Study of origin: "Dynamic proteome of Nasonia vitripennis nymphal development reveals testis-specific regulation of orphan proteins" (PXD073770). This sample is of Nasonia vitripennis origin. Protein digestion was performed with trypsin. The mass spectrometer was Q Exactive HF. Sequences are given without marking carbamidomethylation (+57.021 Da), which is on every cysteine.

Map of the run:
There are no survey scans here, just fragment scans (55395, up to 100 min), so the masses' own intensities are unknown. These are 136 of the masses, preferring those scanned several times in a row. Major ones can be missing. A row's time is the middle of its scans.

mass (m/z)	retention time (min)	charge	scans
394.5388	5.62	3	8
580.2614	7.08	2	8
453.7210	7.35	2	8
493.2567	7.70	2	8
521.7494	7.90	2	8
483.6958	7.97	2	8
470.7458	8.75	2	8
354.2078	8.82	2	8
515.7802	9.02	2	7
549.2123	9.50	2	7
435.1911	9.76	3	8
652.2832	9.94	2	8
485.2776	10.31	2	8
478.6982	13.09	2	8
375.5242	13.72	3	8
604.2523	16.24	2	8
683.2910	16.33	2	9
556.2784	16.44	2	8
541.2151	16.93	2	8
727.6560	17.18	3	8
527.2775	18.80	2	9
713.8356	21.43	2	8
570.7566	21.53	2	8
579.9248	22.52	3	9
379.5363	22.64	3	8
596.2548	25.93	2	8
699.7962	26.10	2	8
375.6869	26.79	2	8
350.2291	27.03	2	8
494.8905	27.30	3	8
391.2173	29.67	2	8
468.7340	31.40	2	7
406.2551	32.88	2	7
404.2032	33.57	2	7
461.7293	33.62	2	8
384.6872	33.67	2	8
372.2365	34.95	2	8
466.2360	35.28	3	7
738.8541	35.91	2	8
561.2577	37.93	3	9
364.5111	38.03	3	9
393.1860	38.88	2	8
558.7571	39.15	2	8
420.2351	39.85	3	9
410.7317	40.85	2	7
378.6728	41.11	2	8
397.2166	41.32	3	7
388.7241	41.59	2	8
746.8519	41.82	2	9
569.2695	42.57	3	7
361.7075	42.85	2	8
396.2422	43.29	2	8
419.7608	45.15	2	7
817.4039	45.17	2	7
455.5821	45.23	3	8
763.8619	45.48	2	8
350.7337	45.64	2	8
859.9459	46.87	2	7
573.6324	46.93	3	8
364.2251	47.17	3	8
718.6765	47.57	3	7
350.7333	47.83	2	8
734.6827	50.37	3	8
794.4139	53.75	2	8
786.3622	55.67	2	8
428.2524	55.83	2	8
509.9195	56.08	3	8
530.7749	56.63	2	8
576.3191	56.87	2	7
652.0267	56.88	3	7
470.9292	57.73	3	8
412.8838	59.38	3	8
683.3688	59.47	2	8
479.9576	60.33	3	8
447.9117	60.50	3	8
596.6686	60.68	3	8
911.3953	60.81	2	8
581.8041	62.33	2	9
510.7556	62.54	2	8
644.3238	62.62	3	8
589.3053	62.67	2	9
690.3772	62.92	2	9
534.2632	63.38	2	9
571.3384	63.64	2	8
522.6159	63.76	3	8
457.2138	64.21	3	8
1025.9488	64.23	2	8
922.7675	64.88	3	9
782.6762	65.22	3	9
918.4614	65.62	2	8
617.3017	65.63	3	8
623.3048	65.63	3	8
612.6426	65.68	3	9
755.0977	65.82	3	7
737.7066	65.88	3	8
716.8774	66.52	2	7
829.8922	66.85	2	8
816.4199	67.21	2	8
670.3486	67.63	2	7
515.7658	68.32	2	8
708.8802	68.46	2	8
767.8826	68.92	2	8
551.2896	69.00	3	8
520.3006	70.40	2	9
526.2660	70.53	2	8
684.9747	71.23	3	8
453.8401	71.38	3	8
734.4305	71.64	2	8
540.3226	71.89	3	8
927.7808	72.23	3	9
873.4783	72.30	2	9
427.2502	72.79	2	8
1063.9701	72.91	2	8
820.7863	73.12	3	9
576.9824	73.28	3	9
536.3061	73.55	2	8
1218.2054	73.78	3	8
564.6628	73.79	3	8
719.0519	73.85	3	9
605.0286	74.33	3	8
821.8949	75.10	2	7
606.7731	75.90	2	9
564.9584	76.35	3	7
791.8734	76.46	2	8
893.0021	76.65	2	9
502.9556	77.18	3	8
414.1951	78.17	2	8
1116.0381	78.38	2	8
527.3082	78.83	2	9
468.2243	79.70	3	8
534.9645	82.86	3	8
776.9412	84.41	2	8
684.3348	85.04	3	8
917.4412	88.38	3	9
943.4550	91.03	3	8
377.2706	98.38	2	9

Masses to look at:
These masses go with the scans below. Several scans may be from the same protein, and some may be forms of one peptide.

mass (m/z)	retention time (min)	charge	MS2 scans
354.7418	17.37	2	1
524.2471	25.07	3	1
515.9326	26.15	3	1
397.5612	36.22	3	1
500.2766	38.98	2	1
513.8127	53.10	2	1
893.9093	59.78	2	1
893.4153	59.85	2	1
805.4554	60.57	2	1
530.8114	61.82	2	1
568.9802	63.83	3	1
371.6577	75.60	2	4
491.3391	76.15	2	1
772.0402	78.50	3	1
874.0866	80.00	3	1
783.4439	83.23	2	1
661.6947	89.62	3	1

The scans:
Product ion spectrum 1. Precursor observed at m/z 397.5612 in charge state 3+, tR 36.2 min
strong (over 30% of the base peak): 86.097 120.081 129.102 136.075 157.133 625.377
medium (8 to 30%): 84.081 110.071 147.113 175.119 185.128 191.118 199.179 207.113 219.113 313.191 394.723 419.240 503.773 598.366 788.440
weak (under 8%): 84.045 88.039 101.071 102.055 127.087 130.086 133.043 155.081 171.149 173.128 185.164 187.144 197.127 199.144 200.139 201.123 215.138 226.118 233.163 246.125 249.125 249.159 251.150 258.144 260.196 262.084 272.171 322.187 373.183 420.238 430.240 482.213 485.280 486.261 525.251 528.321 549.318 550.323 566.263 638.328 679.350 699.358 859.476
Best match: AIFAYPQKPR
How sure: 0.99
Fragment annotation: [(84.045, "immonium Q-NH3"), (84.081, "immonium K-NH3"), (86.097, "immonium L/I"), (101.071, "immonium Q"), (120.081, "immonium F"), (136.075, "immonium Y"), (157.133, "a2"), (175.119, "y1"), (185.128, "b2"), (191.118, "internal-FA-CO"), (219.113, "internal-FA"), (226.118, "internal-PQ"), (272.171, "y2"), (313.191, "y5²⁺"), (394.723, "y6²⁺"), (430.240, "y7²⁺"), (503.773, "y8²⁺"), (528.321, "y4"), (625.377, "y5"), (788.440, "y6"), (859.476, "y7")]

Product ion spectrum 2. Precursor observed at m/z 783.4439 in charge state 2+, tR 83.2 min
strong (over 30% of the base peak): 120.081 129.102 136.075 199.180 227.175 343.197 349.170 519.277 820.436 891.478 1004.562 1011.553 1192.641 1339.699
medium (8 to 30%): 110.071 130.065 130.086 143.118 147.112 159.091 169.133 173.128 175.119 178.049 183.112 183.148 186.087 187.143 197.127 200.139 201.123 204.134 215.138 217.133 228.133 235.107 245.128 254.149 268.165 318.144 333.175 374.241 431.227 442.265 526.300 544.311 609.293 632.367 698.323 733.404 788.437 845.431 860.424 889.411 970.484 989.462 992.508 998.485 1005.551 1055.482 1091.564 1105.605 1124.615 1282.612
Best match: ILFSTIASTIGISDK
How sure: 0.99
Fragment annotation: [(120.081, "immonium F"), (129.102, "y1-H2O"), (130.086, "y1-NH3"), (147.112, "y1"), (173.128, "internal-IS-CO"), (183.112, "internal-IS-H2O"), (187.143, "internal-TI-CO"), (197.127, "internal-TI-H2O"), (199.180, "a2"), (201.123, "internal-IS"), (215.138, "internal-TI"), (227.175, "b2"), (235.107, "internal-FS"), (349.170, "y3"), (374.241, "b3"), (519.277, "y5"), (544.311, "b5-H2O"), (632.367, "y6"), (733.404, "y7"), (820.436, "y8"), (891.478, "y9"), (1004.562, "y10"), (1105.605, "y11"), (1192.641, "y12"), (1339.699, "y13")]

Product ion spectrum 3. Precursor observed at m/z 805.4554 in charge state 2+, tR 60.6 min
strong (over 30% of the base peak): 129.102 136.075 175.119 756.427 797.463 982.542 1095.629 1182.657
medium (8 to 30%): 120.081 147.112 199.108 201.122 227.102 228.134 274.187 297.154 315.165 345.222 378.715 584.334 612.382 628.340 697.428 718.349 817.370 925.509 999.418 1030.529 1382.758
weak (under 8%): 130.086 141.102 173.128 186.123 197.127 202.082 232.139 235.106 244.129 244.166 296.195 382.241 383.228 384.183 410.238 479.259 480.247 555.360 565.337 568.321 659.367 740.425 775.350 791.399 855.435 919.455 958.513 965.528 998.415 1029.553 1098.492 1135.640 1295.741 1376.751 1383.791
Best match: LNSLSLGQGQGPIAVR
How sure: 0.99
Fragment annotation: [(173.128, "internal-SL-CO"), (175.119, "y1"), (201.122, "internal-SL"), (202.082, "internal-NS"), (228.134, "b2"), (274.187, "y2"), (297.154, "b3-H2O"), (315.165, "b3"), (345.222, "y3"), (410.238, "b4-H2O"), (555.360, "y5"), (612.382, "y6"), (797.463, "y8"), (925.509, "y9"), (982.542, "y10"), (1095.629, "y11"), (1182.657, "y12"), (1295.741, "y13"), (1382.758, "y14")]

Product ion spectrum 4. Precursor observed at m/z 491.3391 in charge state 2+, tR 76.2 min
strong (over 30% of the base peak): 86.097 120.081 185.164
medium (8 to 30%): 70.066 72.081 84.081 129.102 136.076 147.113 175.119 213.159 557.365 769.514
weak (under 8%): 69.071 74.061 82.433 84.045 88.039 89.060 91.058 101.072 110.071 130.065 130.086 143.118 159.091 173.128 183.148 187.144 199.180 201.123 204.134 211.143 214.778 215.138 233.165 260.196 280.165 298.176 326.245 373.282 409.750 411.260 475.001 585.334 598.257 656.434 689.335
Best match: IVLVPSLLK
How sure: 0.99
Fragment annotation: [(70.066, "immonium P"), (72.081, "immonium V"), (84.081, "immonium K-NH3"), (86.097, "immonium L/I"), (129.102, "y1-H2O"), (130.086, "y1-NH3"), (147.113, "y1"), (173.128, "internal-SL-CO"), (185.164, "a2"), (201.123, "internal-SL"), (213.159, "b2"), (260.196, "y2"), (280.165, "internal-PSL-H2O"), (298.176, "internal-PSL"), (326.245, "b3"), (373.282, "y3"), (411.260, "internal-PSLL"), (557.365, "y5"), (656.434, "y6"), (769.514, "y7")]

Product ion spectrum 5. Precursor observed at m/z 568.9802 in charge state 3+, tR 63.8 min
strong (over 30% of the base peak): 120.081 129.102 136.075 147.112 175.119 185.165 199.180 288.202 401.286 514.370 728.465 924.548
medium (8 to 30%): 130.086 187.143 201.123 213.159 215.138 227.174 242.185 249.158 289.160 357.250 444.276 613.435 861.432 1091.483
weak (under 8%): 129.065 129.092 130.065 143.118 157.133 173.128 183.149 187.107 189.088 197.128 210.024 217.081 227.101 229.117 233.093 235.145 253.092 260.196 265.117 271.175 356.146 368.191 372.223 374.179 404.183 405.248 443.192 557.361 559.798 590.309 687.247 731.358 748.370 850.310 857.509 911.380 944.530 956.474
Best match: LKYPEESEDVLLLR selected as M+1
How sure: 0.99
Fragment annotation: [(136.075, "immonium Y"), (175.119, "y1"), (242.185, "b2"), (271.175, "y2-NH3"), (288.202, "y2"), (356.146, "internal-PEE"), (401.286, "y3"), (405.248, "b3"), (514.370, "y4"), (613.435, "y5"), (687.247, "internal-PEESED"), (728.465, "y6"), (857.509, "y7"), (944.530, "y8"), (1091.483, "b9")]

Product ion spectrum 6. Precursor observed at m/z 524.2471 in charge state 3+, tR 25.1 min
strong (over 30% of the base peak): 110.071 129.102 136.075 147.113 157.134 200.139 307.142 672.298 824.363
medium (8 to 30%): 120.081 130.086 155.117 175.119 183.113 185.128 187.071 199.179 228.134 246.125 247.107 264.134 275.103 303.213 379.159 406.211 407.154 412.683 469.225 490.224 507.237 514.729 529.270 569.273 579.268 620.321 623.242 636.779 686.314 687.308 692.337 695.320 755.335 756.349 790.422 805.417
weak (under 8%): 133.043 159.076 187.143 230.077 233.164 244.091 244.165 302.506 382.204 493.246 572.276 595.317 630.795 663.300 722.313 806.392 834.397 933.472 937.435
Best match: NLADGYIHDSNSHK
How sure: 0.99
Fragment annotation: [(110.071, "immonium H"), (129.102, "y1-H2O"), (130.086, "y1-NH3"), (136.075, "immonium Y"), (147.113, "y1"), (200.139, "a2"), (228.134, "b2"), (244.091, "internal-ADG"), (407.154, "internal-ADGY"), (412.683, "y7²⁺"), (469.225, "y8²⁺"), (572.276, "y5"), (579.268, "y10²⁺"), (636.779, "y11²⁺"), (663.300, "y12-H2O²⁺"), (672.298, "y12²⁺"), (687.308, "y6"), (824.363, "y7"), (937.435, "y8")]

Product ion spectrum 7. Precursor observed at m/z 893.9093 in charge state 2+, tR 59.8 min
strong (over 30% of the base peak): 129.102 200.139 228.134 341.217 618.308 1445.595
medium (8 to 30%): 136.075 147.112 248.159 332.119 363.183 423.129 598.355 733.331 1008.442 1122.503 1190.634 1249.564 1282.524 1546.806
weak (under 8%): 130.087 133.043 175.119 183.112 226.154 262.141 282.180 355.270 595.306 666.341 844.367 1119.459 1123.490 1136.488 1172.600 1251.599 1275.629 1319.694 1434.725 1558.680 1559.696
Best match: NLIYCNFQDPSADTK selected as M+1
How sure: 0.99
Fragment annotation: [(129.102, "y1-H2O"), (130.087, "y1-NH3"), (133.043, "immonium C(cam)"), (136.075, "immonium Y"), (147.112, "y1"), (200.139, "a2"), (228.134, "b2"), (248.159, "y2"), (341.217, "b3"), (363.183, "y3"), (618.308, "y6"), (733.331, "y7"), (844.367, "y8-NH3"), (1122.503, "y10"), (1282.524, "y11"), (1445.595, "y12"), (1558.680, "y13"), (1559.696, "y13 M+1")]

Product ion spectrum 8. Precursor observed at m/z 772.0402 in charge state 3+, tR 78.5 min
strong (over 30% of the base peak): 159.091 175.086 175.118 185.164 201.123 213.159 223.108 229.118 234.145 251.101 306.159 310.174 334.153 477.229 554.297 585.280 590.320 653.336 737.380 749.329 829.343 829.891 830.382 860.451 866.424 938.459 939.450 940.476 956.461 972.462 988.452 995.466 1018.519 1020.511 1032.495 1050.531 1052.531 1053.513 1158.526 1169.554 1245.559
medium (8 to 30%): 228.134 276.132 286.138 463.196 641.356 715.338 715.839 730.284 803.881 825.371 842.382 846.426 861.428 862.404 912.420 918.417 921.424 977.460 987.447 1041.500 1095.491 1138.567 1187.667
Best match: EADLNKDGLISYEEFLNESK
How sure: 0.90
Fragment annotation: [(234.145, "y2"), (286.138, "internal-DGL"), (477.229, "y4"), (590.320, "y5"), (715.839, "b13-H2O²⁺"), (737.380, "y6"), (825.371, "b8-H2O"), (866.424, "y7"), (938.459, "b9-H2O"), (956.461, "b9"), (977.460, "y8-H2O"), (995.466, "y8"), (1052.531, "b10-NH3"), (1138.567, "b11-H2O"), (1158.526, "y9"), (1245.559, "y10")]

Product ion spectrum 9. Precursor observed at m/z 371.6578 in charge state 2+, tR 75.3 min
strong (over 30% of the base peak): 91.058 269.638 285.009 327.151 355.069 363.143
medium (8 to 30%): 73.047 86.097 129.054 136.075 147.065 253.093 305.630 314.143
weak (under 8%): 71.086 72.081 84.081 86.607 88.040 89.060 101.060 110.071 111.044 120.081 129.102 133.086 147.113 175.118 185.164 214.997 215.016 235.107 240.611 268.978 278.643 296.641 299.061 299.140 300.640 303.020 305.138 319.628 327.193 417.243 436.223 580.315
Best match: none found

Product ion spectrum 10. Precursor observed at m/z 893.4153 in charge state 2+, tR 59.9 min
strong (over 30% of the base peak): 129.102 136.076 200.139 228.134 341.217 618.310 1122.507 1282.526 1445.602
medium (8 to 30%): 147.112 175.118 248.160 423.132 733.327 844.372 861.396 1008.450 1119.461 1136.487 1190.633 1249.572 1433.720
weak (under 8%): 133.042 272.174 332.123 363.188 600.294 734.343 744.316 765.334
Best match: NLIYCNFQDPSADTK
How sure: 0.90
Fragment annotation: [(129.102, "y1-H2O"), (133.042, "immonium C(cam)"), (136.076, "immonium Y"), (147.112, "y1"), (200.139, "a2"), (228.134, "b2"), (248.160, "y2"), (341.217, "b3"), (363.188, "y3"), (600.294, "y6-H2O"), (618.310, "y6"), (733.327, "y7"), (844.372, "y8-NH3"), (861.396, "y8"), (1008.450, "y9"), (1122.507, "y10"), (1282.526, "y11"), (1445.602, "y12")]

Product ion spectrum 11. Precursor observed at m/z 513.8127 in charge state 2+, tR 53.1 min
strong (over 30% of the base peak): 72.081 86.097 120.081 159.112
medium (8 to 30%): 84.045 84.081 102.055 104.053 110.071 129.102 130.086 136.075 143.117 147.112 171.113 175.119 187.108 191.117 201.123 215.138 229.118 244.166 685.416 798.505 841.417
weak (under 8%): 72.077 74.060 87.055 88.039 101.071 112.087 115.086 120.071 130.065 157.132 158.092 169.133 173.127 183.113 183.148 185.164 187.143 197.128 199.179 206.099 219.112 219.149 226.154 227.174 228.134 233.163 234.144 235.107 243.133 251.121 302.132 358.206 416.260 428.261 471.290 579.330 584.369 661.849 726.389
Best match: VEITIINPK
How sure: 0.99
Fragment annotation: [(72.081, "immonium V"), (74.060, "immonium T"), (84.045, "immonium E-H2O"), (84.081, "immonium K-NH3"), (86.097, "immonium L/I"), (87.055, "immonium N"), (102.055, "immonium E"), (129.102, "y1-H2O"), (130.086, "y1-NH3"), (147.112, "y1"), (187.143, "internal-IT-CO"), (197.128, "internal-IT-H2O"), (199.179, "internal-II-CO"), (201.123, "a2"), (215.138, "internal-IT"), (226.154, "y2-H2O"), (227.174, "internal-II"), (228.134, "internal-IN"), (229.118, "b2"), (243.133, "internal-EI"), (244.166, "y2"), (358.206, "y3"), (471.290, "y4"), (584.369, "y5"), (685.416, "y6"), (798.505, "y7")]
Looks chimeric with: SVDFYLQR, charge 2, m/z 514.27; its peaks: y1 175.119, b2 187.108, b3 302.132, y3 416.260, y5 726.389, y6 841.417

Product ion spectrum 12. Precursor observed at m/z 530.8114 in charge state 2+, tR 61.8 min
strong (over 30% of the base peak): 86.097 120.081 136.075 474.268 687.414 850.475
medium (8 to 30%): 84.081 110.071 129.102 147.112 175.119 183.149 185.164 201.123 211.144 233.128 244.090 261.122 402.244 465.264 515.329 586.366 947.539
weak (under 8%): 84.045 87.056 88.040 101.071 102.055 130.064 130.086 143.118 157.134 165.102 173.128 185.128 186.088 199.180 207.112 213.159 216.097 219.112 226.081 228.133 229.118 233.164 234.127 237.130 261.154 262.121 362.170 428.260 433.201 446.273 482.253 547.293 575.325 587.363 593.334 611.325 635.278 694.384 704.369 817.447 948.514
Best match: LPYTALLNR
How sure: 0.99
Fragment annotation: [(86.097, "immonium L/I"), (87.056, "immonium N"), (136.075, "immonium Y"), (157.134, "internal-AL-CO"), (175.119, "y1"), (183.149, "a2"), (185.128, "internal-AL"), (211.144, "b2"), (228.133, "internal-LN"), (233.128, "internal-PY-CO"), (261.122, "internal-PY"), (362.170, "internal-PYT"), (402.244, "y3"), (465.264, "y8-H2O²⁺"), (474.268, "y8²⁺"), (515.329, "y4"), (586.366, "y5"), (687.414, "y6"), (850.475, "y7"), (947.539, "y8")]

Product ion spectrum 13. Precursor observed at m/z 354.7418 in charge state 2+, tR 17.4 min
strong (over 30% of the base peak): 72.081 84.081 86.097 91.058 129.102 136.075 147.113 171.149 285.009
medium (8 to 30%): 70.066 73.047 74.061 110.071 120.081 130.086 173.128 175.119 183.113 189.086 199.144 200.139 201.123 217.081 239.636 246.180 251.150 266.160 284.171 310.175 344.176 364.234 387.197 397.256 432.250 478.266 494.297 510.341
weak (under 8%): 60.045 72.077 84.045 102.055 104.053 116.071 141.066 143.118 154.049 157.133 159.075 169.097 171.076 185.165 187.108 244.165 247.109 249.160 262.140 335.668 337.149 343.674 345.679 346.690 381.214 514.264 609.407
Best match: no reliable match

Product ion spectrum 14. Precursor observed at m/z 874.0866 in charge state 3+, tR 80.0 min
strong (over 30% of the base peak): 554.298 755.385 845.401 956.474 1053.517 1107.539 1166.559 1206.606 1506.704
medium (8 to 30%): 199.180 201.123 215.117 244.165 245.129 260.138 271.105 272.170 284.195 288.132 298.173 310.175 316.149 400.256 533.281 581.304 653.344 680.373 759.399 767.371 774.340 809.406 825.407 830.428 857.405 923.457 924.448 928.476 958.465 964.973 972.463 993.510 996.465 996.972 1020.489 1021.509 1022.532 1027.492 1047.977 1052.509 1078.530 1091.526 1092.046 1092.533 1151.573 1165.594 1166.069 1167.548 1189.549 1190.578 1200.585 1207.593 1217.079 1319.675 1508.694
Best match: WTSSTLGIHEPEDIENEVSTAFR selected as M+2
How sure: 0.90
Fragment annotation: [(260.138, "a2"), (288.132, "b2"), (581.304, "y5"), (680.373, "y6"), (809.406, "y7"), (923.457, "y8"), (1052.509, "y9"), (1053.517, "y9 M+1"), (1165.594, "y10"), (1166.069, "y21²⁺"), (1207.593, "y22-H2O²⁺"), (1506.704, "y13")]

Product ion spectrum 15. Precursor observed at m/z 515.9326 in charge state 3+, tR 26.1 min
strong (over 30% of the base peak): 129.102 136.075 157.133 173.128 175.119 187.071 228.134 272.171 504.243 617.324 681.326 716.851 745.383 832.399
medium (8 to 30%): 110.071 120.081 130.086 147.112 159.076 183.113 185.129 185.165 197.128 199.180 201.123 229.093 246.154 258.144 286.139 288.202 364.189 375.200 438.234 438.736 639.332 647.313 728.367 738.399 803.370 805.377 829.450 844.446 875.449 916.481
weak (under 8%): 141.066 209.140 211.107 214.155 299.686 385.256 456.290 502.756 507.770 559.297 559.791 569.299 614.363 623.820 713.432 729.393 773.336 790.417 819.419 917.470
Best match: IADELEHVNHNVR
How sure: 0.99
Fragment annotation: [(110.071, "immonium H"), (157.133, "a2"), (175.119, "y1"), (185.129, "b2"), (438.234, "y7²⁺"), (438.736, "y7²⁺ M+1"), (502.756, "y8²⁺"), (559.297, "y9²⁺"), (623.820, "y10²⁺"), (639.332, "y5"), (681.326, "y11²⁺"), (716.851, "y12²⁺"), (738.399, "y6"), (875.449, "y7")]

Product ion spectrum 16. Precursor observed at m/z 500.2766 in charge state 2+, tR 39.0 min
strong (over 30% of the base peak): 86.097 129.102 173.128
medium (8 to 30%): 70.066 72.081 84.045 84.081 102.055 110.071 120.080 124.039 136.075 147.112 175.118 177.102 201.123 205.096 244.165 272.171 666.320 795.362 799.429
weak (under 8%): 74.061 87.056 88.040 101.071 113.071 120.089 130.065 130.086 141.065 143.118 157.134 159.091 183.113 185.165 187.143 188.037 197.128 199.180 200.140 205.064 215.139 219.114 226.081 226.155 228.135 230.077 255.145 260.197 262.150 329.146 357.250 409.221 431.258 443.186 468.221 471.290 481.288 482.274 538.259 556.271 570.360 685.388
Best match: SINDVNLPK
How sure: 0.99
Fragment annotation: [(70.066, "immonium P"), (72.081, "immonium V"), (84.081, "immonium K-NH3"), (86.097, "immonium L/I"), (87.056, "immonium N"), (88.040, "immonium D"), (129.102, "y1-H2O"), (130.086, "y1-NH3"), (147.112, "y1"), (173.128, "a2"), (183.113, "b2-H2O"), (200.140, "internal-IN-CO"), (201.123, "b2"), (226.155, "y2-H2O"), (228.135, "internal-IN"), (230.077, "internal-ND"), (244.165, "y2"), (329.146, "internal-NDV"), (357.250, "y3"), (443.186, "internal-NDVN"), (471.290, "y4"), (570.360, "y5"), (685.388, "y6"), (799.429, "y7")]

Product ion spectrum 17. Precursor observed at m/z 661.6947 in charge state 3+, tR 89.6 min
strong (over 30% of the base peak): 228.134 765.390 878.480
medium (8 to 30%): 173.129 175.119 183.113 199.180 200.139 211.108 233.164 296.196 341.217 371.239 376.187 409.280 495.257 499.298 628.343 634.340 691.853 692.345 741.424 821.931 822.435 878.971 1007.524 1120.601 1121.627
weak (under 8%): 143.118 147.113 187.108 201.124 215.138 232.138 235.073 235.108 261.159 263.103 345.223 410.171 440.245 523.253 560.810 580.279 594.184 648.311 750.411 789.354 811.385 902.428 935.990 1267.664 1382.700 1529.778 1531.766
Best match: LNIIFDFLEHIEQPVR
How sure: 0.99
Fragment annotation: [(175.119, "y1"), (200.139, "a2"), (211.108, "b2-NH3"), (228.134, "b2"), (233.164, "internal-IF-CO"), (235.108, "internal-FD-CO"), (261.159, "internal-IF"), (263.103, "internal-FD"), (341.217, "b3"), (371.239, "y3"), (376.187, "internal-IFD"), (410.171, "internal-FDF"), (495.257, "y8-H2O²⁺"), (499.298, "y4"), (523.253, "internal-IFDF"), (560.810, "y9²⁺"), (628.343, "y5"), (634.340, "y10²⁺"), (691.853, "y11²⁺"), (741.424, "y6"), (765.390, "y12²⁺"), (821.931, "y13²⁺"), (822.435, "y13²⁺ M+1"), (878.480, "y7"), (1007.524, "y8"), (1120.601, "y9"), (1267.664, "y10"), (1382.700, "y11"), (1529.778, "y12")]

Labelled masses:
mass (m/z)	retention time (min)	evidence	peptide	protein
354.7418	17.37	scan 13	unknown	-
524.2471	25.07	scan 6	NLADGYIHDSNSHK	Ebony (A0A7M7GEG5)
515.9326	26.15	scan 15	IADELEHVNHNVR	EF-hand domain-containing protein (A0A7M7ITB2)
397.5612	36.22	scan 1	AIFAYPQKPR	Dynein heavy chain 7, axonemal (A0A7M7G6X7)
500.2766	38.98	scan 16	SINDVNLPK	Dynein heavy chain 7, axonemal (A0A7M7G6X7)
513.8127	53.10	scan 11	VEITIINPK	Dynein heavy chain 7, axonemal (A0A7M7G6X7)
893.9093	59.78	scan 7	NLIYCNFQDPSADTK selected as M+1	Dynein heavy chain 7, axonemal (A0A7M7G6X7)
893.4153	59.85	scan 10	NLIYCNFQDPSADTK	Dynein heavy chain 7, axonemal (A0A7M7G6X7)
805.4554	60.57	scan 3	LNSLSLGQGQGPIAVR	Dynein heavy chain 7, axonemal (A0A7M7G6X7)
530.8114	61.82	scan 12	LPYTALLNR	Ebony (A0A7M7GEG5)
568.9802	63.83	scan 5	LKYPEESEDVLLLR selected as M+1	Dynein heavy chain 7, axonemal (A0A7M7G6X7)
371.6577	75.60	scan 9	unknown	-
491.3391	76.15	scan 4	IVLVPSLLK	Ebony (A0A7M7GEG5)
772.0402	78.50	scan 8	EADLNKDGLISYEEFLNESK	EF-hand domain-containing protein (A0A7M7ITB2)
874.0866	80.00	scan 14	WTSSTLGIHEPEDIENEVSTAFR selected as M+2	Dynein heavy chain 7, axonemal (A0A7M7G6X7)
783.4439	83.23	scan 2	ILFSTIASTIGISDK	Ebony (A0A7M7GEG5)
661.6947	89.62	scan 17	LNIIFDFLEHIEQPVR	Ebony (A0A7M7GEG5)

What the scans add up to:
- Scans 1, 3, 5, 7, 10, 11, 14 and 16: 7 peptides of Dynein heavy chain 7, axonemal (A0A7M7G6X7). These scans cover residues 738-760, 1116-1125, 1472-1494, 1595-1603, 2220-2234 and 3408-3423 of its 3976 residues.
- Scans 2, 4, 6, 12 and 17: 5 peptides of Ebony (100679908, A0A7M7GEG5). These scans cover residues 187-195, 263-271, 383-396, 560-574 and 730-745 of its 855 residues.
- Scans 8 and 15: 2 peptides of EF-hand domain-containing protein (100115765, A0A7M7ITB2). These scans cover residues 83-95 and 295-314 of its 576 residues.